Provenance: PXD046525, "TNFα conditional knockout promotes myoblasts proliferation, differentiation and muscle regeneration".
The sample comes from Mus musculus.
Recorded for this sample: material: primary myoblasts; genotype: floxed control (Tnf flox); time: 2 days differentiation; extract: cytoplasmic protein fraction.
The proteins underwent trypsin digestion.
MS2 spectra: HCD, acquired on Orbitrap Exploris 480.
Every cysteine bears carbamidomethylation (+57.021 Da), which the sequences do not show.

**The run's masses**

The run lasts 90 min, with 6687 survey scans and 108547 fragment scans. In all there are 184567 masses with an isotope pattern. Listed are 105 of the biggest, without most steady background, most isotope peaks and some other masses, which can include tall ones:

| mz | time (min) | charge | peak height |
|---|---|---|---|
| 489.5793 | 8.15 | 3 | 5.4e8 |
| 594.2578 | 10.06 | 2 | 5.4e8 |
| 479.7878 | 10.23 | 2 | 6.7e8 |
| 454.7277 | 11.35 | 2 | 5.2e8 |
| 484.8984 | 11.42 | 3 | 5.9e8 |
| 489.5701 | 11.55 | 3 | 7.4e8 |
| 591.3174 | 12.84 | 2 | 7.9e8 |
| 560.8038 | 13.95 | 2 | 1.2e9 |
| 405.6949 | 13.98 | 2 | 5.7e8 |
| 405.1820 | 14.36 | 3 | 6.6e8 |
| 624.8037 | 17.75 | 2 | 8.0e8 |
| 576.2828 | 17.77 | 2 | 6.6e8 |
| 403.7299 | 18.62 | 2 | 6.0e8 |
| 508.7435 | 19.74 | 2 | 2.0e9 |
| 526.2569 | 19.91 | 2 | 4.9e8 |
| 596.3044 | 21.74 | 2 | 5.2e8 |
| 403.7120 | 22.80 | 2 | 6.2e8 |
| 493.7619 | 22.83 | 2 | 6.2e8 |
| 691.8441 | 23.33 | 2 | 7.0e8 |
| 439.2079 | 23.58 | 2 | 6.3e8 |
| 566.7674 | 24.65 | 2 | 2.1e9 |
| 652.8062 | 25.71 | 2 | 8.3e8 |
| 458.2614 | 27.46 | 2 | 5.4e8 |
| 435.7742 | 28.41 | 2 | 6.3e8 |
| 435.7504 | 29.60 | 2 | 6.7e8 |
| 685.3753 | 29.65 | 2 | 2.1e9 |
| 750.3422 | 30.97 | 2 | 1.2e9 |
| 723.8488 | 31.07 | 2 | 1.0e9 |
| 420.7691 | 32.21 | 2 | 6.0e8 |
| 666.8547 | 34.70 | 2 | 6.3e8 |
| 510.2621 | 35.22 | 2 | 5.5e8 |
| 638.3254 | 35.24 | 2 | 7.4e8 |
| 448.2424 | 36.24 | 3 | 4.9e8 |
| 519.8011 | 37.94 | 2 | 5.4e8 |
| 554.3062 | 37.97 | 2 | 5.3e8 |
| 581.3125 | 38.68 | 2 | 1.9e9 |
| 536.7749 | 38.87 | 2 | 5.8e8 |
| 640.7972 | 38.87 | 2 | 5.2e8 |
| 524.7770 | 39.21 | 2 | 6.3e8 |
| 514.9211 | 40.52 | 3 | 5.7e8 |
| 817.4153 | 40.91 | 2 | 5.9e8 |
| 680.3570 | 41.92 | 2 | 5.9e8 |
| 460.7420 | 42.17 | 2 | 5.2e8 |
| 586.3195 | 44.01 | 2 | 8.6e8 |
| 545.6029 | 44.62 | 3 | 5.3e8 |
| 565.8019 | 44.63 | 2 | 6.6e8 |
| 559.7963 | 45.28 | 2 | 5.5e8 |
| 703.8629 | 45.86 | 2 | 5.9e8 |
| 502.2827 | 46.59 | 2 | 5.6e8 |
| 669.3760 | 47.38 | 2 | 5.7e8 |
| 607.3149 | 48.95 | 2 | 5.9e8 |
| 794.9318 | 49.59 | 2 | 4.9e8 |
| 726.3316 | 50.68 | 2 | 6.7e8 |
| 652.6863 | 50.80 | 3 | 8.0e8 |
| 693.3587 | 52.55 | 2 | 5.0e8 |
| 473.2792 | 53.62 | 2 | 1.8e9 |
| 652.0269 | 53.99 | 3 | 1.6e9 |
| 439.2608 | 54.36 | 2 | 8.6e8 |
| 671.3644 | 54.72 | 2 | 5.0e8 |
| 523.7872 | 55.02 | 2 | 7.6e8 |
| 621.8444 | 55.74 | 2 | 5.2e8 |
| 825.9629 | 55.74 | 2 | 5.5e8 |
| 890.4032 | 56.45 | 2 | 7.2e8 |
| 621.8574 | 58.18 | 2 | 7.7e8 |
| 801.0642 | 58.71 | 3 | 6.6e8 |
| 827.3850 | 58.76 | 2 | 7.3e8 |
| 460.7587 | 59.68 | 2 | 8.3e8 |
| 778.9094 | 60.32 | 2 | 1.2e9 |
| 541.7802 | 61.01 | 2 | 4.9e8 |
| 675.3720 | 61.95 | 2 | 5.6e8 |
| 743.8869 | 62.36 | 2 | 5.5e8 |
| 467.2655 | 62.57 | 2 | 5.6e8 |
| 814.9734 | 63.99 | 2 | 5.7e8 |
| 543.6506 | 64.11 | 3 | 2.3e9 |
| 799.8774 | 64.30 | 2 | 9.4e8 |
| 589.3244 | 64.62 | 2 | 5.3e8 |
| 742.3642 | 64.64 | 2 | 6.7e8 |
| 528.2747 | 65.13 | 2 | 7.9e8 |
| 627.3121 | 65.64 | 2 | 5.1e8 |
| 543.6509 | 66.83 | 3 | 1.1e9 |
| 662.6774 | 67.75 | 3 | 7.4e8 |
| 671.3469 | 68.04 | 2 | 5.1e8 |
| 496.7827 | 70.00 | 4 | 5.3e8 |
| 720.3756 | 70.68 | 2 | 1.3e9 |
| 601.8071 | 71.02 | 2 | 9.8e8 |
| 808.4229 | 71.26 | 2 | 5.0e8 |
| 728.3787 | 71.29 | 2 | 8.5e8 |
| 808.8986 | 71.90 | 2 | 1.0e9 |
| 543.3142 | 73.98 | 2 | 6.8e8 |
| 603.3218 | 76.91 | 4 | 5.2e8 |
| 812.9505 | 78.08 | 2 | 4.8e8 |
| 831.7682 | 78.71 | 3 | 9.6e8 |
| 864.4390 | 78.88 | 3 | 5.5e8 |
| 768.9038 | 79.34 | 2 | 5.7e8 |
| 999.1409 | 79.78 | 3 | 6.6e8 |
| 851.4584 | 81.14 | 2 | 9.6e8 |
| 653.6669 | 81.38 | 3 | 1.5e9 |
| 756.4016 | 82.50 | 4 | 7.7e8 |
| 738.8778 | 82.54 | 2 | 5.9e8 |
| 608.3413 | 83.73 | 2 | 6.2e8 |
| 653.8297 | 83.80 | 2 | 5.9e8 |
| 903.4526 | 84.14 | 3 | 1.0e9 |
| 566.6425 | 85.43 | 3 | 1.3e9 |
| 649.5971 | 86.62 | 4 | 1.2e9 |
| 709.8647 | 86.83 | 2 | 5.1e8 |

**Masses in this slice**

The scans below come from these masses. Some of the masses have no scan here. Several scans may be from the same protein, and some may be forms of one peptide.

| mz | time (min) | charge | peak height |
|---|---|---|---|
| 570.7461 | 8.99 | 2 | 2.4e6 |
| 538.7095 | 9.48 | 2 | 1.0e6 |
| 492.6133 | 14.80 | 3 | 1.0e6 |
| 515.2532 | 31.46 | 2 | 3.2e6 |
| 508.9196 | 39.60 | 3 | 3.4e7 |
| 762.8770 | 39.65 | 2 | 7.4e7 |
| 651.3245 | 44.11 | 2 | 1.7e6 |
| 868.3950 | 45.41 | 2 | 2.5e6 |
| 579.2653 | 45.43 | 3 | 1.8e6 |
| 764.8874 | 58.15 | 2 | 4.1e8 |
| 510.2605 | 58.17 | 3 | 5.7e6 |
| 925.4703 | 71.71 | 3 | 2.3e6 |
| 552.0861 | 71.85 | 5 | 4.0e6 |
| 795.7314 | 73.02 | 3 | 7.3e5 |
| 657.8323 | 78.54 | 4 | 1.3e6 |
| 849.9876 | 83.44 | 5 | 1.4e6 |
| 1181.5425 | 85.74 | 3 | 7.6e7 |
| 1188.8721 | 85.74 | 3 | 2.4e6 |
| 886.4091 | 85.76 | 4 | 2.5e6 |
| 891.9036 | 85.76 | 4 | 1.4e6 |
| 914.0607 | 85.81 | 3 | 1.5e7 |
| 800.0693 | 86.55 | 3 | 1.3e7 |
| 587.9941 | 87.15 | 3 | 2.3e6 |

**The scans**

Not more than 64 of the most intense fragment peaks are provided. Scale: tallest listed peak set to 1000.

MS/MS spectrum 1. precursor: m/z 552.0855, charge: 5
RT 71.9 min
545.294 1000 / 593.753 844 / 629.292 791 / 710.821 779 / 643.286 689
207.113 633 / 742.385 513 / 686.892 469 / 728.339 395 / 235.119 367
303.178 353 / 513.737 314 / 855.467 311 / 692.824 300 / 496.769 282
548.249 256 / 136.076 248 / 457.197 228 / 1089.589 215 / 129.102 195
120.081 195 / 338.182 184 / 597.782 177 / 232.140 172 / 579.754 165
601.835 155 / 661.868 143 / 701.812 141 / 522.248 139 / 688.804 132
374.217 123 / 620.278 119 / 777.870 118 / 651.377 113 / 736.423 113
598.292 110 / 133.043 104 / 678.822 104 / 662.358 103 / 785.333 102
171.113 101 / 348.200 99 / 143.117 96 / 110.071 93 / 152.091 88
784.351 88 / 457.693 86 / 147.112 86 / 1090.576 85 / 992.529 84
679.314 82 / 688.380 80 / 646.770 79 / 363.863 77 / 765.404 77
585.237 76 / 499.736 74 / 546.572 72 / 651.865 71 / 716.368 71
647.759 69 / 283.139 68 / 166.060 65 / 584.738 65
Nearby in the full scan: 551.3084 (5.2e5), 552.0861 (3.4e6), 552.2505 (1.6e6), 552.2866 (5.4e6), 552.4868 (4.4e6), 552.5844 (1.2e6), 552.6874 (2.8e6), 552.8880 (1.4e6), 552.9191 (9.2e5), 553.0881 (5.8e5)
Best candidate: KTCEEHQLCVVAVLPHILDT[Dehydrated]GAAGR, uncertain; alternatively KTCEEHQLCVVAVLPHILD[Dehydrated]TGAAGR, outside chance
Same sequence; the site is what is uncertain.
Peak assignments, taking the likeliest candidate:
232.140 → y2 +GR
303.178 → y3 +A
152.091 → y3++
374.217 → y4 +A
629.292 → y7 +DT[Dehydrated]G
742.385 → y8 +L
855.467 → y9 +I
992.529 → y10 +H
496.769 → y10++
1089.589 → y11 +P
545.294 → y11++
363.863 → y11+++
601.835 → y12++ +L
651.377 → y13++ +V
686.892 → y14++ +A
736.423 → y15++ +V
785.333 → b6
457.197 → b7++ +Q
513.737 → b8++ +L
593.753 → b9++ +C
643.286 → b10++ +V
692.824 → b11++ +V
728.339 → b12++ +A
777.870 → b13++ +V
585.237 → b9-NH3++
143.117 → internal-VA-CO
171.113 → internal-VA
235.119 → internal-PH
283.139 → internal-T[Dehydrated]GAA
348.200 → internal-LPH
110.071 → immonium H
133.043 → immonium C(cam)

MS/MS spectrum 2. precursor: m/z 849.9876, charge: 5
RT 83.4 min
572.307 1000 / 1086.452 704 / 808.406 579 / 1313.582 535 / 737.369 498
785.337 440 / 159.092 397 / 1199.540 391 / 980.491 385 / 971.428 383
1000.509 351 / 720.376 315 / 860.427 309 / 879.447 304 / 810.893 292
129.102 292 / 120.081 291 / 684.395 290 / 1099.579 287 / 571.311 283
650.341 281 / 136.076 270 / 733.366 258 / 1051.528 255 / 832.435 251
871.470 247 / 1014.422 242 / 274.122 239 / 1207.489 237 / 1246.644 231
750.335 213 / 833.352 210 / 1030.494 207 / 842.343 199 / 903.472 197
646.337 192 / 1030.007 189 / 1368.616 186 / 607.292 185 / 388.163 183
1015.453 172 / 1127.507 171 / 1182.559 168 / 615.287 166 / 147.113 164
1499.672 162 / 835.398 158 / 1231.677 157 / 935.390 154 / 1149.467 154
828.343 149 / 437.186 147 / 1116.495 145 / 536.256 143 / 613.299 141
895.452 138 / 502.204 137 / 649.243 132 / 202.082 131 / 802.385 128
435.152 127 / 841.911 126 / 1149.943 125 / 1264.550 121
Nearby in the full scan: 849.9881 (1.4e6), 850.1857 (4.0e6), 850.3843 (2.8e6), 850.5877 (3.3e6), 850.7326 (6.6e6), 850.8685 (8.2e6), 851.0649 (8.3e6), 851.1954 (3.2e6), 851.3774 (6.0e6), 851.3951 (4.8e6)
Best candidate: KDVVELTDDTFDKNVLDS[Dehydrated]EDVWM[Oxidation]VEFYAPWCGHCK, outside chance; alternatively KDVVELTDDTFDKNVLD[Dehydrated]SEDVWM[Oxidation]VEFYAPWCGHCK, outside chance; alternatively KDVVELTDDTFDKNVLDSED[Dehydrated]VWM[Oxidation]VEFYAPWCGHCK, outside chance; alternatively KDVVELTDDTFDKNVLDSEDVWM[Oxidation]VE[Dehydrated]FYAPWCGHCK, outside chance
Same sequence; the site is what is uncertain.
Peak assignments, taking the likeliest candidate:
147.113 → y1 +K
1207.489 → y19++
571.311 → b5
684.395 → b6 +L
810.893 → b14++
860.427 → b15++ +V
129.102 → y1-H2O
842.343 → y13-NH3++
935.390 → y14-NH3++
802.385 → b14-NH3++
120.081 → immonium F
136.076 → immonium Y
159.092 → immonium W

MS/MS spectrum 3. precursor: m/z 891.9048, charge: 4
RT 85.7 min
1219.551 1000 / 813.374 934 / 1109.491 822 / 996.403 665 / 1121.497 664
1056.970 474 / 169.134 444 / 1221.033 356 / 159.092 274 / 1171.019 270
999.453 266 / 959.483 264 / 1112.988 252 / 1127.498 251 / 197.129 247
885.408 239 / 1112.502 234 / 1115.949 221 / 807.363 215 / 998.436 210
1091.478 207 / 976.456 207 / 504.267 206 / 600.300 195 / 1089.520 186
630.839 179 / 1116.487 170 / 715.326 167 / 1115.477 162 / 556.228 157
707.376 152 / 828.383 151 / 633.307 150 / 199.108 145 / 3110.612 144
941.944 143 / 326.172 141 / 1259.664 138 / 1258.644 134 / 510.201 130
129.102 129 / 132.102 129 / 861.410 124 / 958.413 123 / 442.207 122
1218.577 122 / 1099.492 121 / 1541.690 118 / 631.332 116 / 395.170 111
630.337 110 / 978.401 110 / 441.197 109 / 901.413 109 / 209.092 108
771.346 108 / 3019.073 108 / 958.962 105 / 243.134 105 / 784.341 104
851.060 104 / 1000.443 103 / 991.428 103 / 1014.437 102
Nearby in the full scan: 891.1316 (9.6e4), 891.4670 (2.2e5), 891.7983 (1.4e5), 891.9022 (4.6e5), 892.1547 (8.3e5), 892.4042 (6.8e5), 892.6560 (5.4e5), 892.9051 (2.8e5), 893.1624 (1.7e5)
Best candidate: EPWDGKDGELPVEDDIDLSDVELDDLEKDEL plus a sodium ion in place of a proton (+21.982 Da), site not determined, probable
Peak assignments:
132.102 → y1 +L
504.267 → y4 +KDE
633.307 → y5 +E
861.410 → y7 +DL
976.456 → y8 +D
1089.520 → y9 +L
1218.577 → y10 +E
1541.690 → y13 +SD[Cation:Na]V
771.346 → y13++
885.408 → y15++ +DL
941.944 → y16++ +I
999.453 → y17++ +D
1056.970 → y18++ +D
1121.497 → y19++ +E
1171.019 → y20++ +V
1219.551 → y21++ +P
1127.498 → b10
784.341 → b14++
243.134 → y2-H2O
1112.502 → y19-H2O++
1112.988 → y19-NH3++
209.092 → b2-H2O
395.170 → b3-H2O
510.201 → b4-H2O
996.403 → b9-H2O
1109.491 → b10-H2O
1115.477 → b20-H2O++
1115.949 → b20-NH3++
199.108 → a2
169.134 → internal-PV-CO
197.129 → internal-PV
326.172 → internal-PVE
441.197 → internal-PVED
556.228 → internal-PVEDD
159.092 → immonium W

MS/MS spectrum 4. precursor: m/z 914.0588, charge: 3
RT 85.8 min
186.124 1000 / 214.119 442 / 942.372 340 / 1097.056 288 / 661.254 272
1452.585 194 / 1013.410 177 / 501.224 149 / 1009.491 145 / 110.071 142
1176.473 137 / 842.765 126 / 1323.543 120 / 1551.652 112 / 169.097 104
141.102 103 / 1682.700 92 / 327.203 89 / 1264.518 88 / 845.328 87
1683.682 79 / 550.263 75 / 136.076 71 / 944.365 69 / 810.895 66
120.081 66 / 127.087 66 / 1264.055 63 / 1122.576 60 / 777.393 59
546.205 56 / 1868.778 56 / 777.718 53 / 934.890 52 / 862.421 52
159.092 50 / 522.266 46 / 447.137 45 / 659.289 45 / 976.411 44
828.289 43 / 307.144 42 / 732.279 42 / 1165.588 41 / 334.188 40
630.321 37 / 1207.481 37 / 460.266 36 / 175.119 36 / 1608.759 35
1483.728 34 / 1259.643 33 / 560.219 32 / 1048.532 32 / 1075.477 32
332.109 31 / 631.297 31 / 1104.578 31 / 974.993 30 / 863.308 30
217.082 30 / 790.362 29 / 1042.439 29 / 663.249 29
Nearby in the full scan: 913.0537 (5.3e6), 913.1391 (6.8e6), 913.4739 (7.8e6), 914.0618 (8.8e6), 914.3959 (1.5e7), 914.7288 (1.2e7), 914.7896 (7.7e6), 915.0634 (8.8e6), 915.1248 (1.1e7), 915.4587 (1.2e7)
Best candidate: NVLDSEDVWMVE[Dehydrated]FYAP[Oxidation]WCGHCK, outside chance; alternatively NVLDSEDVWMVE[Dehydrated]FYAPW[Oxidation]CGHCK, outside chance
Same sequence; the site is what is uncertain.
Peak assignments, taking the likeliest candidate:
307.144 → y2 +CK
501.224 → y4 +GH
661.254 → y5 +C
1452.585 → y11
1551.652 → y12 +V
1682.700 → y13 +M
1868.778 → y14 +W
934.890 → y14++
1207.481 → y19++
214.119 → b2 +NV
327.203 → b3 +L
186.124 → a2
217.082 → internal-SE
332.109 → internal-DSE
447.137 → internal-DSED
110.071 → immonium H
120.081 → immonium F
136.076 → immonium Y
159.092 → immonium W

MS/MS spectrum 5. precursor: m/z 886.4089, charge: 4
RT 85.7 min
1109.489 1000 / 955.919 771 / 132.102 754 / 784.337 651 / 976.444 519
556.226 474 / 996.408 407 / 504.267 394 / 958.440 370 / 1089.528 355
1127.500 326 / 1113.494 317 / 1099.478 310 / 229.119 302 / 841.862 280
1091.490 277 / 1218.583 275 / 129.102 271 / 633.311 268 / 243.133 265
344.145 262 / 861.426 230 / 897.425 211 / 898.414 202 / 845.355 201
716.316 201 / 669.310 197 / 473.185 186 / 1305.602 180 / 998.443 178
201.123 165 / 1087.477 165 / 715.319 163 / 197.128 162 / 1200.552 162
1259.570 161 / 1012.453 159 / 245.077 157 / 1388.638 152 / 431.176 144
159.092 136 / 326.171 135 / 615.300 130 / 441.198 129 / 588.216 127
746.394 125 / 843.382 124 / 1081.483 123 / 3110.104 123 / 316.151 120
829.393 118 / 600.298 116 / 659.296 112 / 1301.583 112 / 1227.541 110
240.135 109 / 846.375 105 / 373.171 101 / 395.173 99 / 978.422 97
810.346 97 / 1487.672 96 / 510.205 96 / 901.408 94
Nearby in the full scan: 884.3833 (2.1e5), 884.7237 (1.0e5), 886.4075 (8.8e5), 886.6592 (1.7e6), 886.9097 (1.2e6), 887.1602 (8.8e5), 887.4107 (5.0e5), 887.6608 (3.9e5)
Compared with scan 3, this peptide measures about 21.98 Da lighter. Shared peaks include that scan's b14++, y1, y4, y5, y7, y8, y9 and y10.
Best candidate: EPWDGKDGELPVEDDIDLSDVELDDLEKDEL, secure
Peak assignments:
132.102 → y1 +L
504.267 → y4 +KDE
633.311 → y5 +E
746.394 → y6 +L
861.426 → y7 +D
976.444 → y8 +D
1089.528 → y9 +L
1218.583 → y10 +E
1127.500 → b10
784.337 → b14++
841.862 → b15++ +D
898.414 → b16++ +I
955.919 → b17++ +D
1012.453 → b18++ +L
1113.494 → b20++ +SD
1227.541 → b22++ +VE
243.133 → y2-H2O
615.300 → y5-H2O
958.440 → y8-H2O
1200.552 → y10-H2O
395.173 → b3-H2O
510.205 → b4-H2O
810.346 → b7-H2O
996.408 → b9-H2O
1109.489 → b10-H2O
1305.602 → b12-H2O
197.128 → internal-PV
201.123 → internal-LS
229.119 → internal-VE
245.077 → internal-ED
316.151 → internal-DLS
326.171 → internal-PVE
344.145 → internal-VED
373.171 → internal-EKD
431.176 → internal-DLSD
441.198 → internal-PVED
473.185 → internal-EDDI
556.226 → internal-PVEDD
669.310 → internal-PVEDDI
159.092 → immonium W

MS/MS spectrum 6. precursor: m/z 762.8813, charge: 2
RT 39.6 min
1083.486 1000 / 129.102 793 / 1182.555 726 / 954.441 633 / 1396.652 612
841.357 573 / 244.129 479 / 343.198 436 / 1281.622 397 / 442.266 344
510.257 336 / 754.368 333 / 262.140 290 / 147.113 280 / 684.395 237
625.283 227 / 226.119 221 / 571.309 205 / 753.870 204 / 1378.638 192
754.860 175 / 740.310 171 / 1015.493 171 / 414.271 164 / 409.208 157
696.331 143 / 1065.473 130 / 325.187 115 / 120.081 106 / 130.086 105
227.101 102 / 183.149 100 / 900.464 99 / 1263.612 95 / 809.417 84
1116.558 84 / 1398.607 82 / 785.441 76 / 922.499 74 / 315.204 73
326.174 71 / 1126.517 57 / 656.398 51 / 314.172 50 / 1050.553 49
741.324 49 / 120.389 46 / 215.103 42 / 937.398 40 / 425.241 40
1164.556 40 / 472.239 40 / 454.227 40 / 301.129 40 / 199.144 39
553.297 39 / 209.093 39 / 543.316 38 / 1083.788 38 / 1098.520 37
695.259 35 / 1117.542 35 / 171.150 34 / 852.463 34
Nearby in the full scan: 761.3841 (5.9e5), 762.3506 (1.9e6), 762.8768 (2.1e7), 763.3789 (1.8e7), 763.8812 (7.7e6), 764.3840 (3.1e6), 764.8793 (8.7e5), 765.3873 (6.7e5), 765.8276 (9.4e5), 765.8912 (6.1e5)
Best candidate: KDVVELTDDTFDK, probable
Peak assignments:
147.113 → y1 +K
262.140 → y2 +D
409.208 → y3 +F
510.257 → y4 +T
625.283 → y5 +D
740.310 → y6 +D
841.357 → y7 +T
954.441 → y8 +L
1083.486 → y9 +E
1182.555 → y10 +V
1281.622 → y11 +V
1396.652 → y12 +D
244.129 → b2 +KD
343.198 → b3 +V
442.266 → b4 +V
571.309 → b5 +E
684.395 → b6 +L
785.441 → b7 +T
900.464 → b8 +D
1015.493 → b9 +D
1263.612 → b11 +TF
1378.638 → b12 +D
129.102 → y1-H2O
130.086 → y1-NH3
1065.473 → y9-H2O
226.119 → b2-H2O
227.101 → b2-NH3
325.187 → b3-H2O
326.174 → b3-NH3
425.241 → b4-NH3
553.297 → b5-H2O
315.204 → a3
414.271 → a4
543.316 → a5
656.398 → a6
753.870 → prec-H2O++
754.368 → prec-NH3++
171.150 → internal-VV-CO
199.144 → internal-VV
215.103 → internal-DV
314.172 → internal-DVV
120.081 → immonium F

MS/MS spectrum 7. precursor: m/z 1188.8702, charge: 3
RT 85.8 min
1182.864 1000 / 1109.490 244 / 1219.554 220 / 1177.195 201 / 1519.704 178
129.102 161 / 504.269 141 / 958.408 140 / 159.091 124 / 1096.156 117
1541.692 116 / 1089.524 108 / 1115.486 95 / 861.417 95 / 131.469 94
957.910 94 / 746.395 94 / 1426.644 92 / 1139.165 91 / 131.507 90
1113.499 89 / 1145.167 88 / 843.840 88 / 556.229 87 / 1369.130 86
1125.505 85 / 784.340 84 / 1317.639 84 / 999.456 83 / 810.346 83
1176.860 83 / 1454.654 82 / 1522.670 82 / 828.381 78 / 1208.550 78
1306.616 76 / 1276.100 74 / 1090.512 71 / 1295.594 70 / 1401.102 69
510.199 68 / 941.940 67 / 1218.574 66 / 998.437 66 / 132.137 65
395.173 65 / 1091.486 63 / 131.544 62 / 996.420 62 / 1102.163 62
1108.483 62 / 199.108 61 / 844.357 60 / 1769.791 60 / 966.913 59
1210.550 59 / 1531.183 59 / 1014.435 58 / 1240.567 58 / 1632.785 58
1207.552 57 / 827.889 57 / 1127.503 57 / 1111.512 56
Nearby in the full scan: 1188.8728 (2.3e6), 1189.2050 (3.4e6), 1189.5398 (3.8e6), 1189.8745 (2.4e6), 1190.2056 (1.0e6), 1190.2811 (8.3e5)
Same neutral mass as scan 3, in a different charge state and at about the same time. The peaks in common include that scan's y4, y7, y9, y10, y13, y16++, y17++ and y21++.
Best candidate: EPWDGKDGELPVEDDIDLSDVELDDLEKDEL with a sodium ion in place of a proton (+21.982 Da) (unlocalised), probable
Peak assignments:
504.269 → y4
746.395 → y6 +LE
861.417 → y7 +D
1089.524 → y9 +LD
1218.574 → y10 +E
1317.639 → y11 +V
1454.654 → y12 +D[Cation:Na]
1541.692 → y13 +S
827.889 → y14++ +L
1769.791 → y15 +D
941.940 → y16++ +I
999.456 → y17++ +D
1219.554 → y21++
1276.100 → y22++ +L
1369.130 → y24++ +GE
1426.644 → y25++ +D
1113.499 → y29+++
1127.503 → b10
784.340 → b14++
1531.183 → b27++
1210.550 → y21-H2O++
395.173 → b3-H2O
510.199 → b4-H2O
810.346 → b7-H2O
996.420 → b9-H2O
1109.490 → b10-H2O
1306.616 → b12-NH3
1115.486 → b20-H2O++
1401.102 → b25-H2O++
1522.670 → b27-NH3++
199.108 → a2
1182.864 → prec-H2O+++
556.229 → internal-PVEDD
159.091 → immonium W

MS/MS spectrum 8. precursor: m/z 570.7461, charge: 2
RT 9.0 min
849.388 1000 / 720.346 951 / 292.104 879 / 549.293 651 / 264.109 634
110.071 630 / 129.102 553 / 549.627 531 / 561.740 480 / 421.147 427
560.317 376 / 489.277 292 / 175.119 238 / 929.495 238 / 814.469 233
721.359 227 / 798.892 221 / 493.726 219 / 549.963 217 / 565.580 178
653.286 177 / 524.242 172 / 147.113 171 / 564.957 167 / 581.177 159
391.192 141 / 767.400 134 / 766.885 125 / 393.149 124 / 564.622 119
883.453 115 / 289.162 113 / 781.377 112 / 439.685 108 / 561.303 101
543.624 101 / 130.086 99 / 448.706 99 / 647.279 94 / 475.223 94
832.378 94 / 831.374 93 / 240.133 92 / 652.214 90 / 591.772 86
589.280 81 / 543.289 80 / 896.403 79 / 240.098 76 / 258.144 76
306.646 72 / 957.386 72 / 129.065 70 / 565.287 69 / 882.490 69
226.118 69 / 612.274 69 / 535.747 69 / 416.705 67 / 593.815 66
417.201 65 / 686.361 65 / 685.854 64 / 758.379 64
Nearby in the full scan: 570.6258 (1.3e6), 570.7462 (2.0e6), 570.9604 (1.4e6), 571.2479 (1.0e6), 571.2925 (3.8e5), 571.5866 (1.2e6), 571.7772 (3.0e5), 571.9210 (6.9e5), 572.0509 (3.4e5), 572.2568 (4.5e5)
Best candidate: unidentified

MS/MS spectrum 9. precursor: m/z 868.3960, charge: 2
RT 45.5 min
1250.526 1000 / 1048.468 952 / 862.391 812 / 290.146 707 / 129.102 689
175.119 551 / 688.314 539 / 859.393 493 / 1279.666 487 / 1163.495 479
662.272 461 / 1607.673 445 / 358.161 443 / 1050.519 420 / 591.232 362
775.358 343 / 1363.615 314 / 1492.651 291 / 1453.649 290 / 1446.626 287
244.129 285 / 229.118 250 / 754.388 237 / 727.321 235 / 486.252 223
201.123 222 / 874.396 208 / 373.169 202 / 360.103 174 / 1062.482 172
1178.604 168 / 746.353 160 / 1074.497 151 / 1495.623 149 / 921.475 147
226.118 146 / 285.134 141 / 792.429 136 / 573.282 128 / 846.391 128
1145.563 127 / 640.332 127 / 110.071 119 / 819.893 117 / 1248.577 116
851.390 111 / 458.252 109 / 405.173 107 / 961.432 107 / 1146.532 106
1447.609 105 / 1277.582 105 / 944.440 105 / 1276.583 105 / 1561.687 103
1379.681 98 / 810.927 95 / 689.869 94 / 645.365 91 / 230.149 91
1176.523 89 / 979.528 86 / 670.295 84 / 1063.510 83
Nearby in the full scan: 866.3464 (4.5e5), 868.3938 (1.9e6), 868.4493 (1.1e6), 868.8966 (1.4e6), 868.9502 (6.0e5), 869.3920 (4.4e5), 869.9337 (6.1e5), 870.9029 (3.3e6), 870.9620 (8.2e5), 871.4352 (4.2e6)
Best candidate: KDELSDWSLAGEDDR, secure
Peak assignments:
175.119 → y1 +R
290.146 → y2 +D
405.173 → y3 +D
591.232 → y5 +GE
662.272 → y6 +A
775.358 → y7 +L
862.391 → y8 +S
1048.468 → y9 +W
1163.495 → y10 +D
1250.526 → y11 +S
1363.615 → y12 +L
1492.651 → y13 +E
1607.673 → y14 +D
244.129 → b2 +KD
373.169 → b3 +E
486.252 → b4 +L
573.282 → b5 +S
688.314 → b6 +D
874.396 → b7 +W
961.432 → b8 +S
1074.497 → b9 +L
1145.563 → b10 +A
1446.626 → b13 +GED
1561.687 → b14 +D
226.118 → b2-H2O
670.295 → b6-H2O
859.393 → prec-H2O++
201.123 → internal-LS
358.161 → internal-DEL
360.103 → internal-EDD

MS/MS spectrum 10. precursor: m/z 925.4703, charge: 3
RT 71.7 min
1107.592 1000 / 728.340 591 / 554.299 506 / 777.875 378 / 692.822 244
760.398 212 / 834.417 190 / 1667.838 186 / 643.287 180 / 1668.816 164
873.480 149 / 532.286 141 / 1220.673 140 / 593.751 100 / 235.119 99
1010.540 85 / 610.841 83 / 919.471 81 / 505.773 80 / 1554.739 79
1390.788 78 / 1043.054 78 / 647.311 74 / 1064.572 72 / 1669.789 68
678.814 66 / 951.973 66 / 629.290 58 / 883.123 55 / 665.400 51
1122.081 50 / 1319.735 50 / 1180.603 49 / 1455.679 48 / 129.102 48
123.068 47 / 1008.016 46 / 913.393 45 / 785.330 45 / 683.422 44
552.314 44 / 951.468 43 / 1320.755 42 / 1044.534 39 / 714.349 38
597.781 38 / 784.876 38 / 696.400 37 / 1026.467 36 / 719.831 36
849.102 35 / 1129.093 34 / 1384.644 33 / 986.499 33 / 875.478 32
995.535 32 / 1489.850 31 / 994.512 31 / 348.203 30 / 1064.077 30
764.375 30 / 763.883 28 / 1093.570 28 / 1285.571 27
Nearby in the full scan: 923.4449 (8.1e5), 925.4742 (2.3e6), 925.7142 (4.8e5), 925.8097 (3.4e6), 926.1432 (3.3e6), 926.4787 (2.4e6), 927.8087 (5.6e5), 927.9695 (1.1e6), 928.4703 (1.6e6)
Best candidate: KTCEEHQLCVVAVLPHILDTGAAGR, probable
Peak assignments:
532.286 → y6
647.311 → y7 +D
760.398 → y8 +L
873.480 → y9 +I
1010.540 → y10 +H
505.773 → y10++
1107.592 → y11 +P
554.299 → y11++
1220.673 → y12 +L
610.841 → y12++
1319.735 → y13 +V
1390.788 → y14 +A
1489.850 → y15 +V
1064.077 → y20++
785.330 → b6
913.393 → b7 +Q
1026.467 → b8 +L
593.751 → b9++ +C
1285.571 → b10 +V
643.287 → b10++
1384.644 → b11 +V
692.822 → b11++
1455.679 → b12 +A
728.340 → b12++
1554.739 → b13 +V
777.875 → b13++
1667.838 → b14 +L
834.417 → b14++
951.468 → b16++ +PH
1008.016 → b17++ +I
1122.081 → b19++ +LD
719.831 → b12-NH3++
919.471 → prec-H2O+++
235.119 → internal-PH
348.203 → internal-LPH
951.973 → b16++ 13C
1064.572 → y20++ 13C

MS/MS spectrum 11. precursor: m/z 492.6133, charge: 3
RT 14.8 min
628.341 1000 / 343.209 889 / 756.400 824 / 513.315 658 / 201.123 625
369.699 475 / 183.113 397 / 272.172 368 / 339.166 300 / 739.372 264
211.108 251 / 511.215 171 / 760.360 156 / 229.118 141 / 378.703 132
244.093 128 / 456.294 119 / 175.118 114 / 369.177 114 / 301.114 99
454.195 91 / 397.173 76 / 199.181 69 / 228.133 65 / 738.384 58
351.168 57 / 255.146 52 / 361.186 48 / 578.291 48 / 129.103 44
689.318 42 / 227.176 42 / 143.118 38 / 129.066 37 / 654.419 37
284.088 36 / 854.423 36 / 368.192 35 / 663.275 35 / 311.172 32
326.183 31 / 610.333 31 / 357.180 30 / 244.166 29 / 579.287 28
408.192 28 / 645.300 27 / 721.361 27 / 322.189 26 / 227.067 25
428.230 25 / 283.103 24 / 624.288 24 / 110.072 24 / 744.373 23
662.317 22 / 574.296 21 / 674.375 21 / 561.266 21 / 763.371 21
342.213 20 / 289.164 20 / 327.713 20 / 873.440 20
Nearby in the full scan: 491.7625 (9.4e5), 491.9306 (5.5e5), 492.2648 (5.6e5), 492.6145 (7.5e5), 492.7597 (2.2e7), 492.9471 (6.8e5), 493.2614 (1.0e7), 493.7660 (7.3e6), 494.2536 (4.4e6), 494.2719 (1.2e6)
Best candidate: KPQHTETPLLSPK, probable
Peak assignments:
244.166 → y2 +PK
654.419 → y6
327.713 → y6++
674.375 → y12++
721.361 → b6
361.186 → b6++
129.103 → y1-H2O
110.072 → immonium H

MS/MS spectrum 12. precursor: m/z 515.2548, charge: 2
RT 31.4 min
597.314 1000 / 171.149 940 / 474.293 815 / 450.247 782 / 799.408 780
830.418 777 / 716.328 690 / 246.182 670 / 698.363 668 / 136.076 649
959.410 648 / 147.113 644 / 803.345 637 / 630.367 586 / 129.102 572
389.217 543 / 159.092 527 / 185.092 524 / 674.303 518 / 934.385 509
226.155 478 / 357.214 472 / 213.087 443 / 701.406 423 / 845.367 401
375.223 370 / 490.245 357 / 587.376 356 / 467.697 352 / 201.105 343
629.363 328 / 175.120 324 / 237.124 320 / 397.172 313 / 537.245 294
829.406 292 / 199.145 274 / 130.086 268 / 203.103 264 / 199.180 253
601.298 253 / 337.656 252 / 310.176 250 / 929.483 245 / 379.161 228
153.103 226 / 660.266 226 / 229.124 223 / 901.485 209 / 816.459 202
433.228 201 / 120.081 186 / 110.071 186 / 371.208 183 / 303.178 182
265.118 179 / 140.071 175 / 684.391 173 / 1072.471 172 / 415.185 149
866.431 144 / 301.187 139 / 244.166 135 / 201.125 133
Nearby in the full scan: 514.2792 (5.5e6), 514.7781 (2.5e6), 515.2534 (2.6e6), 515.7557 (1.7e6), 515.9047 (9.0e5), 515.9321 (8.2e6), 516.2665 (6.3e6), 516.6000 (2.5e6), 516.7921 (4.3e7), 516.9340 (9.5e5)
Best candidate: no confident match
A peptide near this m/z would explain some peaks: KPYPDDENLVEVK (3+, m/z 515.93): y1 147.113, b2 226.155, y2 246.182, y3 375.223, b3 389.217, y4 474.293, y5 587.376, b5 601.298, b6 716.328, b7 845.367, b8 959.410

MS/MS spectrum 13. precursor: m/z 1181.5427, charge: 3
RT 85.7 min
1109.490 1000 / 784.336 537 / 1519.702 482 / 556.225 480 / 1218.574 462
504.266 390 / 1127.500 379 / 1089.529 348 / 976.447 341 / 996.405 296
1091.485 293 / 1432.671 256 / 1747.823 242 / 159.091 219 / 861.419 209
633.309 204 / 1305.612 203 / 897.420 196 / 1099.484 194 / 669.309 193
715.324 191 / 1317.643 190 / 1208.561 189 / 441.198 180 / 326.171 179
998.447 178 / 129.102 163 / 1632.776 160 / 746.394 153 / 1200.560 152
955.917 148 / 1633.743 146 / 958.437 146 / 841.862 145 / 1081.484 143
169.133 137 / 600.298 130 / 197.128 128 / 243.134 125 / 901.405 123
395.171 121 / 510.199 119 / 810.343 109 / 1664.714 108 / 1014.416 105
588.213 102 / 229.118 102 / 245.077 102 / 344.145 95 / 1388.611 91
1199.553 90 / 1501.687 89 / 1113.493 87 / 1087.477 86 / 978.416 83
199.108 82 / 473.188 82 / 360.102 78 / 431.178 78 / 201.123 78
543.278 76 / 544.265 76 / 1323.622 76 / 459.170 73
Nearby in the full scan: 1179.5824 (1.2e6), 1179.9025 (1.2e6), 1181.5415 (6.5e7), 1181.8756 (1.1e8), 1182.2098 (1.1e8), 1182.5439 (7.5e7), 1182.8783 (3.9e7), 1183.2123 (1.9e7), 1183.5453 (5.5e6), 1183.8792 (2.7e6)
Same neutral mass as scan 5, in a different charge state and at about the same time. Shared peaks include that scan's b20++, y4, y5, y6, y7, y8, y9 and y10.
Best candidate: EPWDGKDGELPVEDDIDLSDVELDDLEKDEL, secure
Peak assignments:
504.266 → y4
633.309 → y5 +E
746.394 → y6 +L
861.419 → y7 +D
976.447 → y8 +D
1089.529 → y9 +L
1218.574 → y10 +E
1317.643 → y11 +V
1432.671 → y12 +D
1519.702 → y13 +S
1632.776 → y14 +L
1747.823 → y15 +D
1208.561 → y21++
1014.416 → b9
1127.500 → b10 +L
1323.622 → b12 +PV
841.862 → b15++ +EDD
955.917 → b17++ +ID
1113.493 → b20++ +LSD
243.134 → y2-H2O
958.437 → y8-H2O
1200.560 → y10-H2O
1501.687 → y13-H2O
1199.553 → y21-H2O++
395.171 → b3-H2O
510.199 → b4-H2O
810.343 → b7-H2O
996.405 → b9-H2O
1109.490 → b10-H2O
1305.612 → b12-H2O
1664.714 → b15-H2O
199.108 → a2
169.133 → internal-PV-CO
197.128 → internal-PV
201.123 → internal-LS
229.118 → internal-VE
245.077 → internal-ED
326.171 → internal-PVE
344.145 → internal-VED
360.102 → internal-EDD
431.178 → internal-DLSD
441.198 → internal-PVED
459.170 → internal-VEDD
473.188 → internal-EDDI
556.225 → internal-PVEDD
669.309 → internal-PVEDDI
159.091 → immonium W

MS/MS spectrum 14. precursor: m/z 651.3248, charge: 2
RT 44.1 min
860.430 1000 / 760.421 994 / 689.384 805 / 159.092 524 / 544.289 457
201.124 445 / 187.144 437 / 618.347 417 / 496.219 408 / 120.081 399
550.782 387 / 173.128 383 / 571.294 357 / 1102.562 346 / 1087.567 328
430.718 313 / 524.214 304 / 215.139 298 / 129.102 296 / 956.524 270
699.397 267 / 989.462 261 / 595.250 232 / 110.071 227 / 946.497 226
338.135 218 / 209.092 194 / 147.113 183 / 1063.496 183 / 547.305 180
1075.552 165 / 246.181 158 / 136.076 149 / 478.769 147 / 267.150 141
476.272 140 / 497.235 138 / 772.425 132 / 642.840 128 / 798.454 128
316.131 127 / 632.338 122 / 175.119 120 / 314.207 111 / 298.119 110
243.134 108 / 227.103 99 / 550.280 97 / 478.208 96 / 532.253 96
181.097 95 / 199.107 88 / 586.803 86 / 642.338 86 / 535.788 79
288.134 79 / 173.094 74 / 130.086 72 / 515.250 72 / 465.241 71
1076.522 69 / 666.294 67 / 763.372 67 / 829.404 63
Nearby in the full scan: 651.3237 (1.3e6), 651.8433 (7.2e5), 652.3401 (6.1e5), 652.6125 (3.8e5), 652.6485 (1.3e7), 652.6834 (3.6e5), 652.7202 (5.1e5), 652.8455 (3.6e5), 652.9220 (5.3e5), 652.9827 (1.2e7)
Best candidate: EPEWAAAATEVK, secure
Peak assignments:
147.113 → y1 +K
246.181 → y2 +V
476.272 → y4 +TE
547.305 → y5 +A
618.347 → y6 +A
689.384 → y7 +A
760.421 → y8 +A
946.497 → y9 +W
1075.552 → y10 +E
586.803 → y11++ +P
227.103 → b2 +EP
129.102 → y1-H2O
130.086 → y1-NH3
465.241 → y9-NH3++
209.092 → b2-H2O
338.135 → b3-H2O
524.214 → b4-H2O
595.250 → b5-H2O
666.294 → b6-H2O
199.107 → a2
159.092 → immonium W

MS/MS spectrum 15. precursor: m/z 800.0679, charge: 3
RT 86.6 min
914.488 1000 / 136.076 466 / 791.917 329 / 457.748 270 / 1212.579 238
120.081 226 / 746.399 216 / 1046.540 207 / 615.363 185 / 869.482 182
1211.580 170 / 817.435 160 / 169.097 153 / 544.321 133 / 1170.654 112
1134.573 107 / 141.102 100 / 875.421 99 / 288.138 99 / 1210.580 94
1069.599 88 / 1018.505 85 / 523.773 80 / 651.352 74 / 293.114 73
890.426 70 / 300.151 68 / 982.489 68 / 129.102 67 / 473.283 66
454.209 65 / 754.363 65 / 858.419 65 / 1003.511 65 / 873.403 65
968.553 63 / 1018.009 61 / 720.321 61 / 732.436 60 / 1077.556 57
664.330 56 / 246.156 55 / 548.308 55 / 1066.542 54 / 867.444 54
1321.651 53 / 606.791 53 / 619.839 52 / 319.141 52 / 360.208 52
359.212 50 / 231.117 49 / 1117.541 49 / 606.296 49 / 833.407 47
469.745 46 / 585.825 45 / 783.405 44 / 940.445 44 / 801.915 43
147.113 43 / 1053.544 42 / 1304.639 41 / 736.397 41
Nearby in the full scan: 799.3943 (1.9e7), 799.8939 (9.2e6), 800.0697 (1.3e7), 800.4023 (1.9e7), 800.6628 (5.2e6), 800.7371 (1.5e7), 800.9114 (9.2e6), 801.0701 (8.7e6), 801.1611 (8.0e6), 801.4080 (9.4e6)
Best candidate: YELENALGIGGFGYPAMAAINAR, secure
Peak assignments:
246.156 → y2 +AR
473.283 → y4 +IN
544.321 → y5 +A
615.363 → y6 +A
746.399 → y7 +M
817.435 → y8 +A
914.488 → y9 +P
457.748 → y9++
1077.556 → y10 +Y
1134.573 → y11 +G
783.405 → y16++
1053.544 → y21++
293.114 → b2 +YE
720.321 → b6
833.407 → b7 +L
890.426 → b8 +G
1003.511 → b9 +I
1321.651 → b13
873.403 → b8-NH3
141.102 → internal-PA-CO
169.097 → internal-PA
319.141 → internal-GGFG
120.081 → immonium F
136.076 → immonium Y

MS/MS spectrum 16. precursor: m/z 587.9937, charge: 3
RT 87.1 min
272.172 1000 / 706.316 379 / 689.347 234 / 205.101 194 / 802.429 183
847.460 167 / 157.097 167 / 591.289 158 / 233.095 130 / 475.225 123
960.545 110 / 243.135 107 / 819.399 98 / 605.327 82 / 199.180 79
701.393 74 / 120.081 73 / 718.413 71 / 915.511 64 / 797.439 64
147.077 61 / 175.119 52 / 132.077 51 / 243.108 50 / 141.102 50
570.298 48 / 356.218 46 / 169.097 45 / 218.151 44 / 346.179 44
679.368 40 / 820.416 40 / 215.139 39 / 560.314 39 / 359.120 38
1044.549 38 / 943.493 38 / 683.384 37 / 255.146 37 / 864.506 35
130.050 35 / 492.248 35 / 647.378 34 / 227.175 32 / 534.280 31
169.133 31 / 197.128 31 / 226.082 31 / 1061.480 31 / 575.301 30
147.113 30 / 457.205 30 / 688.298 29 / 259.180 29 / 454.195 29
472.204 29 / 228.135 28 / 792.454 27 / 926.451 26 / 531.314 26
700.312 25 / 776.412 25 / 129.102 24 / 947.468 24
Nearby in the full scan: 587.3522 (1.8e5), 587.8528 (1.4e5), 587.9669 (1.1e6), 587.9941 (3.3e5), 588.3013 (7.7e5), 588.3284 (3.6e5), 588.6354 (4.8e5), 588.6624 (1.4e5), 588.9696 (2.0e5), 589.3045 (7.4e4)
Best candidate: APPPELLEIINEDIAK, secure
Peak assignments:
147.113 → y1 +K
218.151 → y2 +A
575.301 → y5 +EDI
689.347 → y6 +N
802.429 → y7 +I
915.511 → y8 +I
1044.549 → y9 +E
797.439 → y14++
169.097 → b2 +AP
492.248 → b5 +PPE
605.327 → b6 +L
718.413 → b7 +L
847.460 → b8 +E
960.545 → b9 +I
129.102 → y1-H2O
141.102 → a2
356.218 → internal-ELL
359.120 → internal-NED
472.204 → internal-INED
647.378 → internal-PPPELL
679.368 → internal-PPELLE

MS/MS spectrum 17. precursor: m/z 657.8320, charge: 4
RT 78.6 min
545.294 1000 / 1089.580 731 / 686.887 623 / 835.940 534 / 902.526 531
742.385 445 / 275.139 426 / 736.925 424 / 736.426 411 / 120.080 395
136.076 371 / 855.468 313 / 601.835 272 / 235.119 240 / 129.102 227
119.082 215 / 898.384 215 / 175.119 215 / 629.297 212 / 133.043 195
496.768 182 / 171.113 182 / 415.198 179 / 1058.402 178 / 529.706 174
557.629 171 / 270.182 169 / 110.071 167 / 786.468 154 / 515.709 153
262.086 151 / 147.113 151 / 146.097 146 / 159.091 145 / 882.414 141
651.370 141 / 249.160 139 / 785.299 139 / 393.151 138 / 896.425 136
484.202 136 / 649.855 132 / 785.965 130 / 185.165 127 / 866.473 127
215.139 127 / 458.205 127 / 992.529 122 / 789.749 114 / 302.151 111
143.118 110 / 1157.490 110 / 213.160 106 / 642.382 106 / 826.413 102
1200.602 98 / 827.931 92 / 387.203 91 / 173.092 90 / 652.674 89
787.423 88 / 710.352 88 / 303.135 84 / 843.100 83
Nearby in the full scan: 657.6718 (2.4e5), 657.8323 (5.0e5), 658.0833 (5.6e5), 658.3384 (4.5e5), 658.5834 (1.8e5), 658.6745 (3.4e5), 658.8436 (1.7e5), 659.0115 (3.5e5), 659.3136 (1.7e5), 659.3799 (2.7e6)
Best candidate: TCEEHQLCVVAVLPHILDT[Dehydrated]GAAGR, uncertain; alternatively TCEEHQLCVVAVLPHILD[Dehydrated]TGAAGR, outside chance
Same sequence; the site is what is uncertain.
Peak assignments, taking the likeliest candidate:
175.119 → y1 +R
629.297 → y7
742.385 → y8 +L
855.468 → y9 +I
992.529 → y10 +H
496.768 → y10++
1089.580 → y11 +P
545.294 → y11++
601.835 → y12++ +L
651.370 → y13++ +V
686.887 → y14++ +A
736.426 → y15++ +V
785.965 → y16++ +V
789.749 → y22+++
843.100 → y23+++ +C
262.086 → b2 +TC
785.299 → b6
393.151 → b6++
898.384 → b7 +L
1058.402 → b8 +C
529.706 → b8++
143.118 → internal-VA-CO
171.113 → internal-VA
185.165 → internal-VL-CO
213.160 → internal-VL
235.119 → internal-PH
270.182 → internal-VVA
110.071 → immonium H
133.043 → immonium C(cam)
736.925 → y15++ 13C
786.468 → y16++ 13C

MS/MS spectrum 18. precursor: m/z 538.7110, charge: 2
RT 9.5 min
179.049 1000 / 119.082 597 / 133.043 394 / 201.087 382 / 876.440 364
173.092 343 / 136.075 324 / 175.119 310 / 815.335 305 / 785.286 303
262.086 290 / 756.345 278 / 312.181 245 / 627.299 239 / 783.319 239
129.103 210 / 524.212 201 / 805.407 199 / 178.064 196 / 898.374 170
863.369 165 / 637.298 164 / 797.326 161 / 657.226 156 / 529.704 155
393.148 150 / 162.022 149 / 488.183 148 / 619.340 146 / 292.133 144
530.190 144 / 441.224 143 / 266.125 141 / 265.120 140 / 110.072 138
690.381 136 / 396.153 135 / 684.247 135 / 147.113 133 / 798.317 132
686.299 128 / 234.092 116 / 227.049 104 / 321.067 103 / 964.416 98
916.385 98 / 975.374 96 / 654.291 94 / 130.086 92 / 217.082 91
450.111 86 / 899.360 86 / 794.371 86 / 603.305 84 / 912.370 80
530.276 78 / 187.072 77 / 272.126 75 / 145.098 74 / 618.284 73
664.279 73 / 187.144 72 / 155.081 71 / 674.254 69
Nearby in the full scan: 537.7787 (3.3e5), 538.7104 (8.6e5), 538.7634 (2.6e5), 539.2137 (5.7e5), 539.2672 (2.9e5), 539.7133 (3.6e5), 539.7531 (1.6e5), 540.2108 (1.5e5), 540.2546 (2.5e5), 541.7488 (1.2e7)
Best candidate: TCEEHQLC, secure
Peak assignments:
179.049 → y1 +C
292.133 → y2 +L
686.299 → y5 +EHQ
815.335 → y6 +E
975.374 → y7 +C
488.183 → y7++
262.086 → b2 +TC
657.226 → b5 +EEH
785.286 → b6 +Q
393.148 → b6++
898.374 → b7 +L
797.326 → y6-H2O
798.317 → y6-NH3
234.092 → a2
529.704 → prec-H2O++
530.190 → prec-NH3++
396.153 → internal-EEH
524.212 → internal-EEHQ
110.072 → immonium H
133.043 → immonium C(cam)

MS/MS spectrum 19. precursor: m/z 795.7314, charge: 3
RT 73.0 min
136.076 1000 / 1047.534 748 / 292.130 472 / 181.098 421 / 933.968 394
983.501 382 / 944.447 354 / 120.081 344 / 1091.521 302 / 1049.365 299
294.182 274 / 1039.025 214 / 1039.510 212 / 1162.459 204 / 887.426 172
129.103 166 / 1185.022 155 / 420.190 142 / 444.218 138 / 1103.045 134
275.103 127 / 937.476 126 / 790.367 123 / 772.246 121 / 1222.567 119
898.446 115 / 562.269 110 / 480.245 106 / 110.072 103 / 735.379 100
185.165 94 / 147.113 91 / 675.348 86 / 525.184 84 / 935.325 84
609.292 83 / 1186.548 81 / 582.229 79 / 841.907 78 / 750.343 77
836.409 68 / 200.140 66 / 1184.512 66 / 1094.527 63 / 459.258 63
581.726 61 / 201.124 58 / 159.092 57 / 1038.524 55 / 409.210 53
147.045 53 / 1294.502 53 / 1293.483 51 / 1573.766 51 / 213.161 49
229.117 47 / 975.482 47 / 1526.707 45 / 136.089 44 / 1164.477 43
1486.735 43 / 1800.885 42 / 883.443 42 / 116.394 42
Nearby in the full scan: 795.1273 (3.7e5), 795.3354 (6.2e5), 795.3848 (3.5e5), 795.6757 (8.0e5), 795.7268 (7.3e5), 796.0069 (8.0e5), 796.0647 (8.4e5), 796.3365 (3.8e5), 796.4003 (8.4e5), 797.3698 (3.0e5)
Best candidate: YQQVALRPEDTFTNIEADFK, secure
Peak assignments:
147.113 → y1 +K
294.182 → y2 +F
409.210 → y3 +D
480.245 → y4 +A
609.292 → y5 +E
836.409 → y7 +NI
937.476 → y8 +T
1526.707 → y13
841.907 → y14++ +R
898.446 → y15++ +L
933.968 → y16++ +A
983.501 → y17++ +V
1047.534 → y18++ +Q
292.130 → b2 +YQ
420.190 → b3 +Q
129.103 → y1-H2O
1038.524 → y18-H2O++
1039.025 → y18-NH3++
1103.045 → y19-NH3++
275.103 → b2-NH3
120.081 → immonium F
136.076 → immonium Y

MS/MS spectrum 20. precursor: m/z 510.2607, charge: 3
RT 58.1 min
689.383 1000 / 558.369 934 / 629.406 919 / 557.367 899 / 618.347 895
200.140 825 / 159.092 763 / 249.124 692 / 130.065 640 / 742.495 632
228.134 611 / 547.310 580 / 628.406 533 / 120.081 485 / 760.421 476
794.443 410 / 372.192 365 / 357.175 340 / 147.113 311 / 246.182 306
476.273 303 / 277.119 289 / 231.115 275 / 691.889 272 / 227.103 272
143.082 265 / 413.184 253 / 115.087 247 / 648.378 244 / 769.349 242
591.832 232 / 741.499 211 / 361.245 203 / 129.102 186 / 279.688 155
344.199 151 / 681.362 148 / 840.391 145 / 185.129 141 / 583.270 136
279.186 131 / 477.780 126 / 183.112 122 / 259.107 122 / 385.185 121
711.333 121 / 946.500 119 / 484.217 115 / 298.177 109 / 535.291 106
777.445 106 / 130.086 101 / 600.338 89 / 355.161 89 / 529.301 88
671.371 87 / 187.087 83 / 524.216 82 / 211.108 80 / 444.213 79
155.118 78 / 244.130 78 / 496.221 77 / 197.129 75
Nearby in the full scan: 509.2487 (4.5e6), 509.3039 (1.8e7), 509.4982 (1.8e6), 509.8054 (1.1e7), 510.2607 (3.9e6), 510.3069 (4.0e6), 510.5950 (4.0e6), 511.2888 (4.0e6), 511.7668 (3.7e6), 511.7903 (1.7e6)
Compared with scan 14, this peptide measures about 227.13 Da heavier. Recurring here: that scan's y1, y2, y4, y5, y6, y7, y8 and y9.
Best candidate: NLEPEWAAAATEVK, secure
Peak assignments:
147.113 → y1 +K
246.182 → y2 +V
476.273 → y4 +TE
547.310 → y5 +A
618.347 → y6 +A
689.383 → y7 +A
760.421 → y8 +A
946.500 → y9 +W
228.134 → b2 +NL
357.175 → b3 +E
583.270 → b5 +PE
769.349 → b6 +W
840.391 → b7 +A
129.102 → y1-H2O
130.086 → y1-NH3
529.301 → y5-H2O
600.338 → y6-H2O
671.371 → y7-H2O
211.108 → b2-NH3
200.140 → a2
244.130 → internal-AAT
413.184 → internal-PEW
484.217 → internal-PEWA
159.092 → immonium W

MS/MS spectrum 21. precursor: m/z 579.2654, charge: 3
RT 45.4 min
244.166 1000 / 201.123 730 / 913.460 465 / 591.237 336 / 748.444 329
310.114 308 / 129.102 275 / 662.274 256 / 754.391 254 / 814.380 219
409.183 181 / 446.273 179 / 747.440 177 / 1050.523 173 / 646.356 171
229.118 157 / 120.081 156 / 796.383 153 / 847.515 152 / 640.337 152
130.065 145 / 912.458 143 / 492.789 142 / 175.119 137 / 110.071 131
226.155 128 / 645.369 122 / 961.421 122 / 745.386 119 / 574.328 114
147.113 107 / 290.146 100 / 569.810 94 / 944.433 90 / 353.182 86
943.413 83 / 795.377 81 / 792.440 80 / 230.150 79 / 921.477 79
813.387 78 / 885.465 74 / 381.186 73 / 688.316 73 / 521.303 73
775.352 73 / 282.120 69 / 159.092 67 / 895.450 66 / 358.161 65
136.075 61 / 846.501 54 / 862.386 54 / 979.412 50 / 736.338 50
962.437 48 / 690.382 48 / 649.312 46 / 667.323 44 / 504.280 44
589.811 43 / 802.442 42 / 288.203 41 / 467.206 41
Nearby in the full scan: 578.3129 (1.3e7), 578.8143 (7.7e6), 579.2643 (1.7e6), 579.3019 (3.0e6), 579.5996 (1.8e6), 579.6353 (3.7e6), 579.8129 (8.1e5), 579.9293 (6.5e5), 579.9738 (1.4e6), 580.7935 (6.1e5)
The same neutral mass as scan 9, in a different charge state and at about the same time. The peaks in common include scan 9's b6, b8, y1, y2, y5, y6, y7 and y8.
Best candidate: KDELSDWSLAGEDDR, probable
Peak assignments:
175.119 → y1 +R
290.146 → y2 +D
591.237 → y5 +GED
662.274 → y6 +A
775.352 → y7 +L
862.386 → y8 +S
688.316 → b6
961.421 → b8 +WS
943.413 → b8-H2O
159.092 → immonium W

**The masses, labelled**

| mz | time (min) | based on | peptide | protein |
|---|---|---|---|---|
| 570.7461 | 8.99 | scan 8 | not assigned | - |
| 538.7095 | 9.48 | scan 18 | TCEEHQLC | Pdia6 |
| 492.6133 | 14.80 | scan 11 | KPQHTETPLLSPK | Igsf10 |
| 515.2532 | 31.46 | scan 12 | not assigned | - |
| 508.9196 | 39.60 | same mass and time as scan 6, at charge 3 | KDVVELTDDTFDK | Pdia6 |
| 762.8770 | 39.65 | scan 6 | KDVVELTDDTFDK | Pdia6 |
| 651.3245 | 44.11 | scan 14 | EPEWAAAATEVK | Pdia6 |
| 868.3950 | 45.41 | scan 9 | KDELSDWSLAGEDDR | Fxr1 |
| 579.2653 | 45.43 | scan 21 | KDELSDWSLAGEDDR | Fxr1 |
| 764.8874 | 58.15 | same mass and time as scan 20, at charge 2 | NLEPEWAAAATEVK | Pdia6 |
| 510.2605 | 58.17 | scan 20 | NLEPEWAAAATEVK | Pdia6 |
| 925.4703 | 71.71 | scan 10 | KTCEEHQLCVVAVLPHILDTGAAGR | Pdia6 |
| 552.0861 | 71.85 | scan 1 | KTCEEHQLCVVAVLPHILDT[Dehydrated]GAAGR (site uncertain) | Pdia6 |
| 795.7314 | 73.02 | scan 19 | YQQVALRPEDTFTNIEADFK | Igsf10 |
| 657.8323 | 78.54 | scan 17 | TCEEHQLCVVAVLPHILDT[Dehydrated]GAAGR (site uncertain) | Pdia6 |
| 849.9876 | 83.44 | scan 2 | KDVVELTDDTFDKNVLDS[Dehydrated]EDVWM[Oxidation]VEFYAPWCGHCK (only a guess) | Pdia6, if the peptide is right |
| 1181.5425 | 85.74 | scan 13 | EPWDGKDGELPVEDDIDLSDVELDDLEKDEL | Pdia6 |
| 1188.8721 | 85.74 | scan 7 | EPWDGKDGELPVEDDIDLSDVELDDLEKDEL with a sodium ion in place of a proton (+21.982 Da) (unlocalised) | Pdia6 |
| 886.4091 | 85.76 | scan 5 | EPWDGKDGELPVEDDIDLSDVELDDLEKDEL | Pdia6 |
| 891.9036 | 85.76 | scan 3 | EPWDGKDGELPVEDDIDLSDVELDDLEKDEL and a sodium ion in place of a proton (+21.982 Da), position not fixed by the fragments | Pdia6 |
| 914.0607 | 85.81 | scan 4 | NVLDSEDVWMVE[Dehydrated]FYAP[Oxidation]WCGHCK (only a guess) | Pdia6, if the peptide is right |
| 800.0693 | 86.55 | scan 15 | YELENALGIGGFGYPAMAAINAR | Pdia6 |
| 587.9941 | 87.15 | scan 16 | APPPELLEIINEDIAK | Pdia6 |

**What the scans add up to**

- Scans 1, 3, 5, 6, 7, 10, 13, 14, 15, 16, 17, 18 and 20: 9 peptides of Protein disulfide-isomerase A6 (Pdia6, Q922R8). These scans cover residues 160-172, 195-208, 273-313, 343-365 and 410-440 of its 440 residues. Scans 2 and 4 may belong here too.
- Scans 11 and 19: 2 peptides of Immunoglobulin superfamily member 10 (Igsf10, Q3V1M1). These scans cover residues 391-423 of its 2594 residues.